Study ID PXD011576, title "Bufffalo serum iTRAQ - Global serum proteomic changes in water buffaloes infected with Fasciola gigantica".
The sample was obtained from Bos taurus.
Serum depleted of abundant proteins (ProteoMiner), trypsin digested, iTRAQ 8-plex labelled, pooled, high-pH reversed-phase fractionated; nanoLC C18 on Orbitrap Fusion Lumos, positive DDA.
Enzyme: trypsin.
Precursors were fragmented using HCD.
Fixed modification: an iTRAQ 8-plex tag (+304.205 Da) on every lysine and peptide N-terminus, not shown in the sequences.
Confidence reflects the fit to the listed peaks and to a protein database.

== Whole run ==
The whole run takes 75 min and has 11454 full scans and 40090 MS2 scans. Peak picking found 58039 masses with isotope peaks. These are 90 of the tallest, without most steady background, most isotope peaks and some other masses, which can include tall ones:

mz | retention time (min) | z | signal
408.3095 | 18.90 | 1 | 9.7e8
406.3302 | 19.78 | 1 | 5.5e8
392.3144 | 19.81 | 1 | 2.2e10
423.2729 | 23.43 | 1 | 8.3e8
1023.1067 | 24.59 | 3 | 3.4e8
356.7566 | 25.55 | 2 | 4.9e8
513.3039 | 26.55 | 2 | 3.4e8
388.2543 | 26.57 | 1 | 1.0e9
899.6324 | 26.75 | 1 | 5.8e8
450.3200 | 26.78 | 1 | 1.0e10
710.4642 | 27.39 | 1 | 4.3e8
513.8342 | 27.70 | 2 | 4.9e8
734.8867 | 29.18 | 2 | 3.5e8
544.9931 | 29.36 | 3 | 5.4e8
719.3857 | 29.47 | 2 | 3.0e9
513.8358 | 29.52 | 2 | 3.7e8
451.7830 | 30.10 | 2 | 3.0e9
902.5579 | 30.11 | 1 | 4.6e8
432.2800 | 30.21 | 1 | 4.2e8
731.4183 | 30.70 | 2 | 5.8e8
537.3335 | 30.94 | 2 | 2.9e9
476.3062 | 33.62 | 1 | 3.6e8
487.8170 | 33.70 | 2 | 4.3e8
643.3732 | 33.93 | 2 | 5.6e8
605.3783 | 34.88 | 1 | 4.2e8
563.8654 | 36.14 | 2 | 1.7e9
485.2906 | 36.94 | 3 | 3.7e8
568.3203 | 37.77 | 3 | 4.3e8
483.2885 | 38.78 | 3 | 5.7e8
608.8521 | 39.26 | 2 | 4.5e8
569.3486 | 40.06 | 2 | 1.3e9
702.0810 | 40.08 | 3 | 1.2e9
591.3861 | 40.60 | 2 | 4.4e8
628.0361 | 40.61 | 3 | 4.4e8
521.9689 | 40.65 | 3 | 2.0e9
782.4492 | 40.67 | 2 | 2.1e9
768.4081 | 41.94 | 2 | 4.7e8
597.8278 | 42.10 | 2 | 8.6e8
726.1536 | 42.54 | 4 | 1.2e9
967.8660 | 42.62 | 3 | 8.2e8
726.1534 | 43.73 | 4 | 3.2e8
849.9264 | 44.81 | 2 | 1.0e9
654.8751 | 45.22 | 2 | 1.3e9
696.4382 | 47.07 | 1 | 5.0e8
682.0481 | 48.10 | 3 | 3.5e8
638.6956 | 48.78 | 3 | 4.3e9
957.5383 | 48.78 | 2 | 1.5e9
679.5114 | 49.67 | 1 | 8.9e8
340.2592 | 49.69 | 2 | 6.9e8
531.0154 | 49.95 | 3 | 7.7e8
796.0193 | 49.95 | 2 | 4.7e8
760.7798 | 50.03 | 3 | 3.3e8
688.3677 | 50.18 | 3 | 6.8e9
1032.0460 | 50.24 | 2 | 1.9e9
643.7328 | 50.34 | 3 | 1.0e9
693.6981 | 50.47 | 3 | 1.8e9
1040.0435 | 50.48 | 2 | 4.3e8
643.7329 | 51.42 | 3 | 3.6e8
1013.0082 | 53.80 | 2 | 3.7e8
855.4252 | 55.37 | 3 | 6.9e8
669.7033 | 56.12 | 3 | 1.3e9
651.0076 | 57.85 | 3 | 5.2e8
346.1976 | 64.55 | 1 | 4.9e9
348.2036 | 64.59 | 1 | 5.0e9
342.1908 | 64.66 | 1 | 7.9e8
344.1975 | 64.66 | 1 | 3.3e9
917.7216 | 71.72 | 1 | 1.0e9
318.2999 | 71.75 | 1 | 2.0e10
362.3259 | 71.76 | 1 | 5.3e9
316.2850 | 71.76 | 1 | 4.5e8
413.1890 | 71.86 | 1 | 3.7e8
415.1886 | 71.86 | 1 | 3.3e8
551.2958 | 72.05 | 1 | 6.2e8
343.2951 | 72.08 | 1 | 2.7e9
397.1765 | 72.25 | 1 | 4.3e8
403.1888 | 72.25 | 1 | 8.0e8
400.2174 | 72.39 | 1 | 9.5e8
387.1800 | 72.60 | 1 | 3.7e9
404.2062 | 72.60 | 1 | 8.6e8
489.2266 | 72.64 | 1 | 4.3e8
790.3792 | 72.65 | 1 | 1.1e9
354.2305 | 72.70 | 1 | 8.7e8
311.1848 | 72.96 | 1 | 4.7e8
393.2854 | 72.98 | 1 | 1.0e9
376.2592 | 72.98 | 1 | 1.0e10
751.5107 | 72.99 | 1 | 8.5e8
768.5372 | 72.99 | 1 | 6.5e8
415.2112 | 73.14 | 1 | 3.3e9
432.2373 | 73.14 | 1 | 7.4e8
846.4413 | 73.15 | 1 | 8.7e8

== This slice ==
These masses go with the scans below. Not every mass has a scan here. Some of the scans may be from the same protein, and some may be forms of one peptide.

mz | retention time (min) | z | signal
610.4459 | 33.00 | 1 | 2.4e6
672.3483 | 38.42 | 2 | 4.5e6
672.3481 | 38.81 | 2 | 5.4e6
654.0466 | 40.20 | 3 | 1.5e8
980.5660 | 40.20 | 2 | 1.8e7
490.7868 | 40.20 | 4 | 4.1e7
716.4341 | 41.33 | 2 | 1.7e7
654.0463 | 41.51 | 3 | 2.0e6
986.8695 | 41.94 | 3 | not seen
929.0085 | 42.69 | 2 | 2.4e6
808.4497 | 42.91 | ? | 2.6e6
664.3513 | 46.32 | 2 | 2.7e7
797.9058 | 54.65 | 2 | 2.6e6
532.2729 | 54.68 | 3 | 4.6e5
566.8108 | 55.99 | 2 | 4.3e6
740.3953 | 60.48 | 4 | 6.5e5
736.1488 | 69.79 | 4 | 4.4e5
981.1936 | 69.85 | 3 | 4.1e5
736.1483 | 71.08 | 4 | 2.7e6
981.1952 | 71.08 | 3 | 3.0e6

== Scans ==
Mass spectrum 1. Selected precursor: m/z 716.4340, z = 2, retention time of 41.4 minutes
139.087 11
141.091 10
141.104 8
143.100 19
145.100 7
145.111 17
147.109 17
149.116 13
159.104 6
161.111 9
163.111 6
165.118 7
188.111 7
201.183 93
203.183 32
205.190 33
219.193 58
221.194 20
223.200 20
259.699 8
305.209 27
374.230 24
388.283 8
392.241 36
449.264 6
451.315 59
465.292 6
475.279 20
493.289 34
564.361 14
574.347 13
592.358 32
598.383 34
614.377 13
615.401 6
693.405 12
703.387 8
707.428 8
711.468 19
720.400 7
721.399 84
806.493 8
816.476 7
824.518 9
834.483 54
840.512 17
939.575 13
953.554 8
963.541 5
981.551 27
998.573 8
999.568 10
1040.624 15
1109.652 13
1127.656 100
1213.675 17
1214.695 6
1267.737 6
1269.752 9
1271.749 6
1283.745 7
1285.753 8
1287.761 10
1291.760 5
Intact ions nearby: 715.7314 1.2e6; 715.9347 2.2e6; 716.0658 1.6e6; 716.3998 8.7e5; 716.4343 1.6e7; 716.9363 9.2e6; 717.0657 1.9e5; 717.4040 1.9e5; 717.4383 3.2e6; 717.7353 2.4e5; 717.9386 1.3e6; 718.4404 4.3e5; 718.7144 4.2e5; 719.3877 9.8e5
Ions assigned:
305.209: cleaved tag
392.241: b1
451.315: y1
465.292: a2
475.279: b2-H2O
493.289: b2
564.361: a3
574.347: b3-H2O
592.358: b3
598.383: y2
693.405: a4
703.387: b4-H2O
707.428: p-H2O^2
711.468: y3
721.399: b4
806.493: a5
816.476: b5-H2O
834.483: b5
840.512: y4
939.575: y5
953.554: a6
963.541: b6-H2O
981.551: b6
1040.624: y6
Candidate: STVELFK (confidence 0.50); STVEIFK (confidence 0.50)
These differ only by I and L, which have the same mass.
Source protein: Paraoxonase (PON1, Q2KIW1, Bos taurus)

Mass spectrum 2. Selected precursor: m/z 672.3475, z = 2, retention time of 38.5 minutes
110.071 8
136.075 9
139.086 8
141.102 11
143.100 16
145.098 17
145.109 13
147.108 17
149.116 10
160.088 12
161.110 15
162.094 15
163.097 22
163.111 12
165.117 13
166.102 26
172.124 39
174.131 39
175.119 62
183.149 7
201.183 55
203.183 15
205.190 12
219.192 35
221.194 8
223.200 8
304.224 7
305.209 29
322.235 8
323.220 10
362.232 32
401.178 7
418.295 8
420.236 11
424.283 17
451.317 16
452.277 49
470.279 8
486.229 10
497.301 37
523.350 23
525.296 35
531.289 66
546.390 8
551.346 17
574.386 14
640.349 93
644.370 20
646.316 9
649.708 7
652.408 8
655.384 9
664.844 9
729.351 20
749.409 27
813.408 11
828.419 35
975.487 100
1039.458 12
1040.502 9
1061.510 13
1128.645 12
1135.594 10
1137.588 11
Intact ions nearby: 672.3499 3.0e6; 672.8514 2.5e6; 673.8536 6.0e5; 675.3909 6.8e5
Ions assigned:
175.119: y1
401.178: y3-NH3
424.283: a1
452.277: b1
523.350: a2
531.289: y4
551.346: b2
640.349: p-CH4SO^2
646.316: y5
729.351: y6-CH4SO
749.409: b4-CH4SO
813.408: b4
828.419: y7-CH4SO
Candidate: FVM[Oxidation]DIQDR (confidence 0.99)
Source protein: Inter-alpha-trypsin inhibitor heavy chain H3 (ITIH3, P56652, Bos taurus)

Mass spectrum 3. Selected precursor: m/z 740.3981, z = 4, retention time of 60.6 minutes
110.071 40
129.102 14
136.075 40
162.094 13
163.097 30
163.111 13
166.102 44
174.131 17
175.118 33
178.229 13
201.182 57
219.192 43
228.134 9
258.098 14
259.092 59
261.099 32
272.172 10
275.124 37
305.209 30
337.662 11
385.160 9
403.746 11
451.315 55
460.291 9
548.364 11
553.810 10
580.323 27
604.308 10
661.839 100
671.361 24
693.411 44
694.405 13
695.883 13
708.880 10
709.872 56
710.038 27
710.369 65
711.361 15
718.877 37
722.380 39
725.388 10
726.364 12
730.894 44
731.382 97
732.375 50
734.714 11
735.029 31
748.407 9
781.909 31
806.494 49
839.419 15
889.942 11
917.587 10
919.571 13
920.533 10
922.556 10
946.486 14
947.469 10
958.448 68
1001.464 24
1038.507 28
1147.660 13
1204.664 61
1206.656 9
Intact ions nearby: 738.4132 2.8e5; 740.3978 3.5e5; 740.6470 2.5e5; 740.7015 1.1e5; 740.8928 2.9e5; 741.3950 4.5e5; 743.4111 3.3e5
Ions assigned:
451.315: y1
553.810: y7^2
580.323: b3
693.411: b4
695.883: y10^2
781.909: y12^2
806.494: b5
839.419: y13^2
889.942: y14^2
919.571: b6
920.533: y5
946.486: y15^2
Candidate: STSIIIM[Oxidation]LTDGDANVGESRPEK at M+1 (confidence 0.99)
Source protein: Inter-alpha-trypsin inhibitor heavy chain H3 (ITIH3, P56652, Bos taurus)

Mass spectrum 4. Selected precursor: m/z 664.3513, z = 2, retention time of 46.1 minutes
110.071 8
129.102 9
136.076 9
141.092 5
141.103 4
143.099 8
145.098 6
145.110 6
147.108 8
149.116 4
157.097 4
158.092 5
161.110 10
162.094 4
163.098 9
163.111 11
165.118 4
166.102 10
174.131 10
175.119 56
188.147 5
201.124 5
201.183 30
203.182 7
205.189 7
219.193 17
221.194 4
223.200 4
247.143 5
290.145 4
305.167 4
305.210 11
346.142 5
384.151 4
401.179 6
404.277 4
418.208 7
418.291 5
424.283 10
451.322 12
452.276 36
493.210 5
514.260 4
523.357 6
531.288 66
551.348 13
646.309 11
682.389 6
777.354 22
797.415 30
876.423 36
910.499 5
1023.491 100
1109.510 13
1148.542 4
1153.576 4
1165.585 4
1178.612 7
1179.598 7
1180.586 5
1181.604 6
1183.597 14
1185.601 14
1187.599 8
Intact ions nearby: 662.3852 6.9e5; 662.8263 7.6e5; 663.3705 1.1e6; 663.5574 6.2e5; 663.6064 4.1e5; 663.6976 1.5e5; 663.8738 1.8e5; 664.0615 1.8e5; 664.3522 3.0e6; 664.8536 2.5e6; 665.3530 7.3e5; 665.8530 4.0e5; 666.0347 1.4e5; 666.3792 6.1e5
Against scan 2, the neutral mass is about 15.99 Da lighter. The peaks in common include scan 2's b1, b2, y1, y4 and y5. Moved by the same mass: that scan's b4 to 797.415.
Ions assigned:
158.092: y1-NH3
175.119: y1
290.145: y2
305.210: cleaved tag
346.142: internal VMD
401.179: y3-NH3
418.208: y3
424.283: a1
452.276: b1
514.260: y4-NH3
523.357: a2
531.288: y4
551.348: b2
646.309: y5
682.389: b3
777.354: y6
797.415: b4
876.423: y7
910.499: b5
1153.576: b7
Candidate: FVMDIQDR (confidence 0.99)
Source protein: Inter-alpha-trypsin inhibitor heavy chain H3 (ITIH3, P56652, Bos taurus)

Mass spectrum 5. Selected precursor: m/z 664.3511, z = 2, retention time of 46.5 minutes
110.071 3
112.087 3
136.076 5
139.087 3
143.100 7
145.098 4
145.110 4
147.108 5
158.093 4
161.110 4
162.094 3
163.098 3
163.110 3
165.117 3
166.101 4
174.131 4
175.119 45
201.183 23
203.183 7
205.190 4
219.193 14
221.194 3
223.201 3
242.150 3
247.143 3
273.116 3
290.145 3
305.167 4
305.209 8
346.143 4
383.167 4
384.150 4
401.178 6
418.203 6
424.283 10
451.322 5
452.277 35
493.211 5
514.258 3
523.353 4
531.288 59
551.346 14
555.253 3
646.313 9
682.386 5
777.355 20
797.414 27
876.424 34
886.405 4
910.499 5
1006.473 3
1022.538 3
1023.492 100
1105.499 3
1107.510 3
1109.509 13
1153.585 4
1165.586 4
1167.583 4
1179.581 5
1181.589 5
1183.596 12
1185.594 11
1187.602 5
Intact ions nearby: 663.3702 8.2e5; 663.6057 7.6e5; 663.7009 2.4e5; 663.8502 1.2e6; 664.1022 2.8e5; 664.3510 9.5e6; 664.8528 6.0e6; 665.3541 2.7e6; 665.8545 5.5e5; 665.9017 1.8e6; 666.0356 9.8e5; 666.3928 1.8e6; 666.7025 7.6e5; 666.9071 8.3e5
The same precursor as scan 4 and at about the same time. Shared peaks include that scan's b7, y1, y2, y3, y4, y5, y6 and y7.
Ions assigned:
112.087: imm. R-NH3
158.093: y1-NH3
175.119: y1
242.150: internal IQ
273.116: y2-NH3
290.145: y2
305.209: cleaved tag
346.143: internal VMD
401.178: y3-NH3
418.203: y3
424.283: a1
452.277: b1
514.258: y4-NH3
523.353: a2
531.288: y4
551.346: b2
646.313: y5
682.386: b3
777.355: y6
797.414: b4
876.424: y7
910.499: b5
1153.585: b7
Candidate: FVMDIQDR (confidence 0.99)
Source protein: Inter-alpha-trypsin inhibitor heavy chain H3 (ITIH3, P56652, Bos taurus)

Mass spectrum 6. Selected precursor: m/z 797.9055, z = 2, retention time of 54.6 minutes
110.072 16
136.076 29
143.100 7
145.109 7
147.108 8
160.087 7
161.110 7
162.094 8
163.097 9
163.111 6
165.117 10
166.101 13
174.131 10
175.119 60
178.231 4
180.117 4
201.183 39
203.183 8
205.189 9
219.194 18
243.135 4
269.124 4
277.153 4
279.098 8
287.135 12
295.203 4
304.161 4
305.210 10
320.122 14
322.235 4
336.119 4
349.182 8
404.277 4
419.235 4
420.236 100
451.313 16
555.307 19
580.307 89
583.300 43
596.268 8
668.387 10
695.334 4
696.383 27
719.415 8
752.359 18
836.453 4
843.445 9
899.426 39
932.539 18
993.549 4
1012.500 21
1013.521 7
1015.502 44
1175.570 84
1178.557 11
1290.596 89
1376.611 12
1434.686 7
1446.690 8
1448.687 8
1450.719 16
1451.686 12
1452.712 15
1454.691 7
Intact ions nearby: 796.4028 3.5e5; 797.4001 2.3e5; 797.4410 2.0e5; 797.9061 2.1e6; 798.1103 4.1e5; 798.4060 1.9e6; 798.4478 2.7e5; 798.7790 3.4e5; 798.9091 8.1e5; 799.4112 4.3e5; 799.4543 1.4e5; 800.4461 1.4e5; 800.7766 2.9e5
Ions assigned:
136.076: imm. Y
175.119: y1
243.135: internal IE
277.153: internal YI
279.098: internal DY
287.135: y2-NH3
304.161: y2
305.210: cleaved tag
320.122: internal FGD
336.119: internal GDY
420.236: b1
555.307: a2
580.307: y4
583.300: b2
668.387: a3
695.334: y5
696.383: b3
752.359: y6
843.445: b4
899.426: y7
1012.500: y8
1015.502: b6
1175.570: y9
1178.557: b7
Candidate: DYIFGDYIER (confidence 0.99)
Source protein: Inter-alpha-trypsin inhibitor heavy chain H3 (ITIH3, P56652, Bos taurus)

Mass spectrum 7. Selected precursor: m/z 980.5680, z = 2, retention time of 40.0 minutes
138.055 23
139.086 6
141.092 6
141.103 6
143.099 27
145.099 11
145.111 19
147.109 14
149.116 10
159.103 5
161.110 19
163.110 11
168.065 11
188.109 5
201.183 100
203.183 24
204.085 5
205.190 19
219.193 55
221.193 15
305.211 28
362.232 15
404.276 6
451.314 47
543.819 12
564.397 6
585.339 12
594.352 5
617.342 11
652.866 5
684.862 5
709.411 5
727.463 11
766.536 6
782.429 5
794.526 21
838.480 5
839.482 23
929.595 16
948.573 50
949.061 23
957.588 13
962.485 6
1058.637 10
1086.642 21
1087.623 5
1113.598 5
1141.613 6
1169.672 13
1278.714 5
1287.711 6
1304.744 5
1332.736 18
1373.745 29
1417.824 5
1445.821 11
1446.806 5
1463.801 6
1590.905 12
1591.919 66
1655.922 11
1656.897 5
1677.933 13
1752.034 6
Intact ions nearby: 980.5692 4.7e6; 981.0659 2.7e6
Ions assigned:
305.211: cleaved tag
362.232: b1
451.314: y1
543.819: b4^2
564.397: y2
617.342: b5^2
727.463: y3
766.536: a2
794.526: b2
929.595: a3
957.588: b3
1058.637: a4
1086.642: b4
1169.672: b5-CH4SO
1332.736: b6-CH4SO
1445.821: b7-CH4SO
Candidate: GKYEM[Oxidation]YLK (confidence 0.99)
Source protein: Inter-alpha-trypsin inhibitor heavy chain H3 (ITIH3, P56652, Bos taurus)

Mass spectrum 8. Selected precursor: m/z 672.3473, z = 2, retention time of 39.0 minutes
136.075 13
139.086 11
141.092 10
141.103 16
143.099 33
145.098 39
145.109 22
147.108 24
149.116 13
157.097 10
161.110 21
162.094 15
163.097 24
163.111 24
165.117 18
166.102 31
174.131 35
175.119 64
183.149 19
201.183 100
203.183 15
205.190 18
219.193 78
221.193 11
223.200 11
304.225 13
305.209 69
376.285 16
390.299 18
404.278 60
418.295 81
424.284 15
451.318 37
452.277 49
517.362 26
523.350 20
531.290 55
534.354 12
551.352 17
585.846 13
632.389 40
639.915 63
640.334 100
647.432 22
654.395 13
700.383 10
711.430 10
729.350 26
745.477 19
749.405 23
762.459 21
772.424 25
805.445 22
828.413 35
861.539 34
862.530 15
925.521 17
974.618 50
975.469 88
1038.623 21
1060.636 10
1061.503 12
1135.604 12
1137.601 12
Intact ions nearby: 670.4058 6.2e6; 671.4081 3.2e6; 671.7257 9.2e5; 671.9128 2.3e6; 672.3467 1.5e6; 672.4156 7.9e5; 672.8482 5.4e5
Same precursor as scan 2 and at about the same time. The peaks in common include scan 2's b1, b2, y1 and y4.
Ions assigned:
175.119: y1
424.284: a1
452.277: b1
523.350: a2
531.290: y4
551.352: b2
729.350: y6-CH4SO
Candidate: FVM[Oxidation]DIQDR (confidence 0.90)
Source protein: Inter-alpha-trypsin inhibitor heavy chain H3 (ITIH3, P56652, Bos taurus)

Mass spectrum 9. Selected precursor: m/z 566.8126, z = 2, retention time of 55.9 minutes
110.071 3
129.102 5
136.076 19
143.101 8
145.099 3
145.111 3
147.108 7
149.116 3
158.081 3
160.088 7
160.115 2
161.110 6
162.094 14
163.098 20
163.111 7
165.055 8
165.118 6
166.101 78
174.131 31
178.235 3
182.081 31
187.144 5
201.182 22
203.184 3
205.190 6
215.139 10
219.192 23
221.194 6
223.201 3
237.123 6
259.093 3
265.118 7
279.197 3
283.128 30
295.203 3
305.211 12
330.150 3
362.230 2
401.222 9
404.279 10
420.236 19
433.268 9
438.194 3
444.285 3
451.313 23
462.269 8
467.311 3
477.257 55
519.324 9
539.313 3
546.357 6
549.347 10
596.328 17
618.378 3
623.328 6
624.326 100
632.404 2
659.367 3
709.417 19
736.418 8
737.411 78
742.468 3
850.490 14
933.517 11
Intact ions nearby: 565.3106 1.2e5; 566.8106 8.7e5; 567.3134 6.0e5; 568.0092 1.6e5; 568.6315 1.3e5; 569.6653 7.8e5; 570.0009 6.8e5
Ions assigned:
136.076: imm. Y
182.081: y1
187.144: internal IT-CO
215.139: internal IT
265.118: y2-H2O
283.128: y2
305.211: cleaved tag
362.230: b1
477.257: b2
596.328: a3
624.326: b3
709.417: a4
737.411: b4
850.490: b5
933.517: b6-H2O
Candidate: GDFIITY (confidence 0.98)
Source protein: Inter-alpha-trypsin inhibitor heavy chain H3 (ITIH3, P56652, Bos taurus)

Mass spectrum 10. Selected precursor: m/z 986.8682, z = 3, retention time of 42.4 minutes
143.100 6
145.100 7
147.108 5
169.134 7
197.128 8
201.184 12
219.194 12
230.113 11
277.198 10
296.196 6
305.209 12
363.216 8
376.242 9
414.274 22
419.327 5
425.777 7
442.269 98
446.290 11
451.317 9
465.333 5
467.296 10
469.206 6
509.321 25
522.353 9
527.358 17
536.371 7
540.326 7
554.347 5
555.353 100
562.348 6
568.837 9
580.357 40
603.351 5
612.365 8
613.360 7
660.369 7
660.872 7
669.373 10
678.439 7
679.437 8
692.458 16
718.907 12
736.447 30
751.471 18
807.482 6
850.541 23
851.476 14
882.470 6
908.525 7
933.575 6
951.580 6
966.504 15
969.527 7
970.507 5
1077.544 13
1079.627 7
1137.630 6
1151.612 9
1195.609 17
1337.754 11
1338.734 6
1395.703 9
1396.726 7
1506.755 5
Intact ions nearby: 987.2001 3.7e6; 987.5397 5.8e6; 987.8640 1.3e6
Ions assigned:
451.317: y1
562.348: y2-H2O
580.357: y2
603.351: y8^2
660.369: y9^2
660.872: y9^2+i
Candidate: STSIIIM[Oxidation]LTDGDANVGESRPEK at M+1 (confidence 0.25); GALMKGGYAGANQSRM[Oxidation]AMSK at M+1 (confidence 0.15)
More than one sequence is compatible with the scan.
Source protein: Inter-alpha-trypsin inhibitor heavy chain H3 (ITIH3, P56652, Bos taurus), if the peptide is right

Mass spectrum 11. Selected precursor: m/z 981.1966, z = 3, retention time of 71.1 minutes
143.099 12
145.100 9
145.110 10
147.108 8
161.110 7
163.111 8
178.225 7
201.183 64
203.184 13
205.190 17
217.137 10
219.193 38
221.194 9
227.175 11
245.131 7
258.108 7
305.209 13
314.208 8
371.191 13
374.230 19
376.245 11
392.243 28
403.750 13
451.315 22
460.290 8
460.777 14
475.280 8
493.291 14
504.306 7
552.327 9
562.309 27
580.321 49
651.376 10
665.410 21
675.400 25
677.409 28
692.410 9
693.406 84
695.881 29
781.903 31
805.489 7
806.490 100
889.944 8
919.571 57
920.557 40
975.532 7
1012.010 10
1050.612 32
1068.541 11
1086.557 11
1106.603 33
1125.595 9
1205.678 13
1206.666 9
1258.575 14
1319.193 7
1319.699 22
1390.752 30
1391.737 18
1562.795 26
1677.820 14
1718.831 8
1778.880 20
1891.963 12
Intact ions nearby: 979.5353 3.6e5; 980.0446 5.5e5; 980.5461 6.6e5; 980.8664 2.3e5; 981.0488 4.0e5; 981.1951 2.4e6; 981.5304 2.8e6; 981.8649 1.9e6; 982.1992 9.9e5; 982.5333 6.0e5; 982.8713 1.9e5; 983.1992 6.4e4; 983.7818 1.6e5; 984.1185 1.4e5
Ions assigned:
217.137: internal IM-CO
227.175: internal II
245.131: internal IM
305.209: cleaved tag
314.208: internal SII
392.243: b1
451.315: y1
460.777: y5^2
475.280: b2-H2O
493.291: b2
552.327: a3
562.309: b3-H2O
580.321: b3
665.410: a4
675.400: b4-H2O
677.409: y3
693.406: b4
695.881: y10^2
781.903: y12^2
806.490: b5
889.944: y14^2
919.571: b6
920.557: y5
975.532: p-NH3^3
1012.010: y16^2
1050.612: b7
1068.541: y17^2
1106.603: y7
1205.678: y8
1319.699: y9
1390.752: y10
1562.795: y12
1677.820: y13
1778.880: y14
1891.963: y15
Candidate: STSIIIMLTDGDANVGESRPEK (confidence 0.99)
Source protein: Inter-alpha-trypsin inhibitor heavy chain H3 (ITIH3, P56652, Bos taurus)

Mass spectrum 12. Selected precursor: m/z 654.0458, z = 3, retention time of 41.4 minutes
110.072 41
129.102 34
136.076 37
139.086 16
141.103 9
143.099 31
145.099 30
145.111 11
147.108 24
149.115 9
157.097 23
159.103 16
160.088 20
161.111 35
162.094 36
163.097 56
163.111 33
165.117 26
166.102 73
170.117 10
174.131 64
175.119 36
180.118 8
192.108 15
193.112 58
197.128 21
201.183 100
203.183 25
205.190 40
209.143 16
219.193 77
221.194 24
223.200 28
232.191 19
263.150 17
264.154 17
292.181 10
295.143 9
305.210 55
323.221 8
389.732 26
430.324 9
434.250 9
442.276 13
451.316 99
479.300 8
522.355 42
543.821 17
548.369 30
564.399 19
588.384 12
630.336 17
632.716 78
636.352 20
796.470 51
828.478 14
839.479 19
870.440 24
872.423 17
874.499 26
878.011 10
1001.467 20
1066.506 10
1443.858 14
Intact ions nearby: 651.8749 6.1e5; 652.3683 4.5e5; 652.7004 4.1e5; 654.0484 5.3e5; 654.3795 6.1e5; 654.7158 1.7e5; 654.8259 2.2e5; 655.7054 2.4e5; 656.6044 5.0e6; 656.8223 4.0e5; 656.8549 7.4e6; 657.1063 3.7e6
Same neutral mass as scan 7, at another charge. Shared peaks include scan 7's b4^2, y1 and y2.
Ions assigned:
136.076: imm. Y
305.210: cleaved tag
451.316: y1
479.300: b3^2
543.821: b4^2
564.399: y2
632.716: p-CH4SO^3
874.499: y4
Candidate: GKYEM[Oxidation]YLK (confidence 0.90)
Source protein: Inter-alpha-trypsin inhibitor heavy chain H3 (ITIH3, P56652, Bos taurus)

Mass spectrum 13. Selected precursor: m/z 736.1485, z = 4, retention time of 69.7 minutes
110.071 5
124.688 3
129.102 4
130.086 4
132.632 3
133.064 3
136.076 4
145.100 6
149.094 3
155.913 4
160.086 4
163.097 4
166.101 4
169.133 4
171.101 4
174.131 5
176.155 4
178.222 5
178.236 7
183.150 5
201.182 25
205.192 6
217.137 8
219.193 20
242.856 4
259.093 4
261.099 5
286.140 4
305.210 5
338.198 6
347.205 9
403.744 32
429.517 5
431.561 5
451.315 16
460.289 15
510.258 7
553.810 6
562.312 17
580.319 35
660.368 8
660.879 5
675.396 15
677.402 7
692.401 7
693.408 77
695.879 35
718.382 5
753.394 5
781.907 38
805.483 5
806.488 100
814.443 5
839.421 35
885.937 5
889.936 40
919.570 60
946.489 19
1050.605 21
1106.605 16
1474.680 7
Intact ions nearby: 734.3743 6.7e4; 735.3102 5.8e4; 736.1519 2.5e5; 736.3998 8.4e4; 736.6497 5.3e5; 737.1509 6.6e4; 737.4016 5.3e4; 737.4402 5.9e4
The same neutral mass as scan 11, at another charge. The peaks in common include that scan's b6, b7, y1, y3, y7, y10^2, y12^2 and y14^2.
Ions assigned:
286.140: internal VGE
305.210: cleaved tag
451.315: y1
553.810: y7^2
562.312: b3-H2O
580.319: b3
660.368: y9^2
675.396: b4-H2O
677.402: y3
693.408: b4
695.879: y10^2
753.394: y11^2
781.907: y12^2
806.488: b5
839.421: y13^2
889.936: y14^2
919.570: b6
946.489: y15^2
1050.605: b7
1106.605: y7
Candidate: STSIIIMLTDGDANVGESRPEK (confidence 0.99)
Source protein: Inter-alpha-trypsin inhibitor heavy chain H3 (ITIH3, P56652, Bos taurus)

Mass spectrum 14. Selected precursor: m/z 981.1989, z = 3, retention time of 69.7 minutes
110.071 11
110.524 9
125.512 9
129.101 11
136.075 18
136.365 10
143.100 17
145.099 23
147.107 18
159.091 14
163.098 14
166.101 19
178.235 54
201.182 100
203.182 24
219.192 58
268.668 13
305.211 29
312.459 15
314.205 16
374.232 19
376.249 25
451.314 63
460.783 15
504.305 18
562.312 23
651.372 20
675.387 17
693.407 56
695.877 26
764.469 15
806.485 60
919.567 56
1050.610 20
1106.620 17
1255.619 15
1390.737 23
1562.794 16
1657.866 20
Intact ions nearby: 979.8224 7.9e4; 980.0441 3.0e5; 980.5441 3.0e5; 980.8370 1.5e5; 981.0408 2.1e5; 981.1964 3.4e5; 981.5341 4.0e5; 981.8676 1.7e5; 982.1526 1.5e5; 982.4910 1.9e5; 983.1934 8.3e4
Same precursor as scan 11. Recurring here: scan 11's b4, b5, b6, b7, y1, y10, y10^2 and y12.
Ions assigned:
305.211: cleaved tag
314.205: internal SII
451.314: y1
562.312: b3-H2O
675.387: b4-H2O
693.407: b4
695.877: y10^2
806.485: b5
919.567: b6
1050.610: b7
1390.737: y10
1562.794: y12
Candidate: STSIIIMLTDGDANVGESRPEK (confidence 0.90)
Source protein: Inter-alpha-trypsin inhibitor heavy chain H3 (ITIH3, P56652, Bos taurus)

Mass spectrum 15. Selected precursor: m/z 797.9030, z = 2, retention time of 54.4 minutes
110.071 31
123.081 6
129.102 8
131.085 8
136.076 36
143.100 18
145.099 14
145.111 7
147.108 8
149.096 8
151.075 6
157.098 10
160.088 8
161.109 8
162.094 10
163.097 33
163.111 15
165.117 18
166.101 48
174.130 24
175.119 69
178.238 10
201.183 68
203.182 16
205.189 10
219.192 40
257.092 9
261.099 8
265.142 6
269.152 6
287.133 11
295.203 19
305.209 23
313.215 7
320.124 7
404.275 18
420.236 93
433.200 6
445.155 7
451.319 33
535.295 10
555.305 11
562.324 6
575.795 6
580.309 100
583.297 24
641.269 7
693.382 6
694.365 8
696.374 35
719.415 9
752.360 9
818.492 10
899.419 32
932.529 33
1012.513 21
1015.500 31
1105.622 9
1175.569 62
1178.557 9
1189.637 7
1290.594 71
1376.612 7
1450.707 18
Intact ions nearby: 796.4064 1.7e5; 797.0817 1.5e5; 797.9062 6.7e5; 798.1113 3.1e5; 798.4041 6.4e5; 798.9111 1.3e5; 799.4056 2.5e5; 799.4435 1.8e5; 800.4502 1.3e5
Same precursor as scan 6 and at about the same time. The peaks in common include scan 6's b6, b7, y1, y4, y6, y7, y8 and y9.
Ions assigned:
136.076: imm. Y
175.119: y1
287.133: y2-NH3
320.124: internal FGD
420.236: b1
555.305: a2
580.309: y4
583.297: b2
696.374: b3
752.360: y6
899.419: y7
1012.513: y8
1015.500: b6
1175.569: y9
1178.557: b7
Candidate: DYIFGDYIER (confidence 0.99)
Source protein: Inter-alpha-trypsin inhibitor heavy chain H3 (ITIH3, P56652, Bos taurus)

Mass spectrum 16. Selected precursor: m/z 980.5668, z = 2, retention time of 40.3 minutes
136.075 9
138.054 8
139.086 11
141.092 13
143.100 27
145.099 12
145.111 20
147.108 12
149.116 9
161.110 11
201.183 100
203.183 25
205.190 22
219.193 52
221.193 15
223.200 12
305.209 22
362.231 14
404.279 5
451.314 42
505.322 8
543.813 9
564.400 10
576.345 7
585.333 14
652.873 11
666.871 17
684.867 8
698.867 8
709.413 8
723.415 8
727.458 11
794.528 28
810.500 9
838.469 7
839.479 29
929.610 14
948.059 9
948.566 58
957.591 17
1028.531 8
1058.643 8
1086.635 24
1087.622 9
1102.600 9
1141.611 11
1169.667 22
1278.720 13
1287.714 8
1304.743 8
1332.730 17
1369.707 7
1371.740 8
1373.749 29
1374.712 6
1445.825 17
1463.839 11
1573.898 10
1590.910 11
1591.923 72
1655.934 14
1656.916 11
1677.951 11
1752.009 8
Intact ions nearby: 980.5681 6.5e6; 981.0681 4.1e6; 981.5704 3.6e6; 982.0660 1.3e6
The same precursor as scan 7 and at about the same time. Shared peaks include that scan's b1, b2, b3, b4, y1, y2 and y3.
Ions assigned:
136.075: imm. Y
305.209: cleaved tag
362.231: b1
451.314: y1
564.400: y2
698.867: b6^2
727.458: y3
794.528: b2
810.500: y4-CH4SO
948.566: p-CH4SO^2
957.591: b3
1058.643: a4
1086.635: b4
1102.600: y6-CH4SO
1169.667: b5-CH4SO
1332.730: b6-CH4SO
Candidate: GKYEM[Oxidation]YLK (confidence 0.99)
Source protein: Inter-alpha-trypsin inhibitor heavy chain H3 (ITIH3, P56652, Bos taurus)

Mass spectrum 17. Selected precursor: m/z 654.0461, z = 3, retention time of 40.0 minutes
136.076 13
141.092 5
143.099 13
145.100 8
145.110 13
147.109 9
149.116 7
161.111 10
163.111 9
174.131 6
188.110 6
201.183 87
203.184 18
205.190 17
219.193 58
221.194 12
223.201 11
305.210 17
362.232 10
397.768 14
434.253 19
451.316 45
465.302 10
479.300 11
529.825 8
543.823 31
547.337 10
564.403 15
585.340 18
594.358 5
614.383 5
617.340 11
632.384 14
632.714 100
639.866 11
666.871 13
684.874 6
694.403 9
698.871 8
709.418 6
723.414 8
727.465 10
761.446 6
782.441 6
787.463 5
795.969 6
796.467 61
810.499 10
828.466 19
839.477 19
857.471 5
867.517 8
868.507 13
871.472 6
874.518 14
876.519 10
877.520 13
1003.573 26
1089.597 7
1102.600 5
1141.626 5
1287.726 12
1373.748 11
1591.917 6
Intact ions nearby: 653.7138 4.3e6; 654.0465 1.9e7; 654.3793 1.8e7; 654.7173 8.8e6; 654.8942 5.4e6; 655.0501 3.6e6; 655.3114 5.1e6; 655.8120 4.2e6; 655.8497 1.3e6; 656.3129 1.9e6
Same precursor as scan 12. The peaks in common include that scan's b3^2, b4^2, y1 and y2.
Ions assigned:
136.076: imm. Y
305.210: cleaved tag
362.232: b1
397.768: b2^2
451.316: y1
479.300: b3^2
543.823: b4^2
564.403: y2
617.340: b5^2
632.714: p-CH4SO^3
698.871: b6^2
727.465: y3
810.499: y4-CH4SO
857.471: y4-NH3
1102.600: y6-CH4SO
Candidate: GKYEM[Oxidation]YLK (confidence 0.99)
Source protein: Inter-alpha-trypsin inhibitor heavy chain H3 (ITIH3, P56652, Bos taurus)

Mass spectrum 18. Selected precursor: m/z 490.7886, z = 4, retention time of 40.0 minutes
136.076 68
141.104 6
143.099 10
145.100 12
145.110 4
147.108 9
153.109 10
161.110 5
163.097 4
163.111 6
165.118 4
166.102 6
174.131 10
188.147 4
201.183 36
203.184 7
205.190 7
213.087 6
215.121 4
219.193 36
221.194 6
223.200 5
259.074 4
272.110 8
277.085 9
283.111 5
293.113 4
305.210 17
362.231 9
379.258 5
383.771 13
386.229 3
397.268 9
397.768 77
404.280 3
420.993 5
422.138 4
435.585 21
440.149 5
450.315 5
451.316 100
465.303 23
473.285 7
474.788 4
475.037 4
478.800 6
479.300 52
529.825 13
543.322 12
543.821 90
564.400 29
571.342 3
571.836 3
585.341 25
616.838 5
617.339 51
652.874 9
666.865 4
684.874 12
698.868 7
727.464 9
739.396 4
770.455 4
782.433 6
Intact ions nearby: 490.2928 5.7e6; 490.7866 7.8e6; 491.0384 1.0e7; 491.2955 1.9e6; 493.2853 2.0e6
Same neutral mass as scan 7, in a different charge state and at about the same time. Shared peaks include scan 7's b1, b4^2, b5^2, y1, y2 and y3.
Ions assigned:
136.076: imm. Y
259.074: internal EM[Oxidation]-H2O
277.085: internal EM[Oxidation]
293.113: internal YE
305.210: cleaved tag
362.231: b1
397.768: b2^2
422.138: internal YEM[Oxidation]-H2O
440.149: internal YEM[Oxidation]
451.316: y1
474.788: p-CH4SO^4
475.037: p-CH4SO^4+i
479.300: b3^2
543.821: b4^2
564.400: y2
617.339: b5^2
698.868: b6^2
727.464: y3
Candidate: GKYEM[Oxidation]YLK (confidence 0.99)
Source protein: Inter-alpha-trypsin inhibitor heavy chain H3 (ITIH3, P56652, Bos taurus)

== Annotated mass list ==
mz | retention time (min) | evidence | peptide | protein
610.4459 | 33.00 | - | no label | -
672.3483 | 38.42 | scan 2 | FVM[Oxidation]DIQDR | ITIH3
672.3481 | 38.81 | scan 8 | FVM[Oxidation]DIQDR | ITIH3
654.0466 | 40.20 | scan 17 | GKYEM[Oxidation]YLK | ITIH3
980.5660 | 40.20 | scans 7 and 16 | GKYEM[Oxidation]YLK | ITIH3
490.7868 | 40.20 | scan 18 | GKYEM[Oxidation]YLK | ITIH3
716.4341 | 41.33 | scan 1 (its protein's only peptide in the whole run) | STVELFK (I or L uncertain) | PON1 (rests on one peptide)
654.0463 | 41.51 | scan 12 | GKYEM[Oxidation]YLK | ITIH3
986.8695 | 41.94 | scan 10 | STSIIIM[Oxidation]LTDGDANVGESRPEK at M+1 (only a guess) | ITIH3, if the peptide is right
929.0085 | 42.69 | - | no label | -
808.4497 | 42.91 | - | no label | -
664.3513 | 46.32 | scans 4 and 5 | FVMDIQDR | ITIH3
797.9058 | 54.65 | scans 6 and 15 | DYIFGDYIER | ITIH3
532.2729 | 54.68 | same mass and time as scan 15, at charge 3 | DYIFGDYIER | ITIH3
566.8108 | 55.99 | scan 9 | GDFIITY | ITIH3
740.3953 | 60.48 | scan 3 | STSIIIM[Oxidation]LTDGDANVGESRPEK at M+1 | ITIH3
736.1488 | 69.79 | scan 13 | STSIIIMLTDGDANVGESRPEK | ITIH3
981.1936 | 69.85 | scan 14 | STSIIIMLTDGDANVGESRPEK | ITIH3
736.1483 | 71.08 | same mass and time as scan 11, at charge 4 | STSIIIMLTDGDANVGESRPEK | ITIH3
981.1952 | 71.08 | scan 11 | STSIIIMLTDGDANVGESRPEK | ITIH3

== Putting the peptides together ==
- Scans 2, 3, 4, 5, 6, 7, 8, 9, 11, 12, 13, 14, 15, 16, 17 and 18: 5 peptides of Inter-alpha-trypsin inhibitor heavy chain H3 (ITIH3, P56652, Bos taurus). These scans cover residues 165-172, 246-252, 350-357, 386-407 and 547-556 of its 891 residues. Scan 10 may belong here too.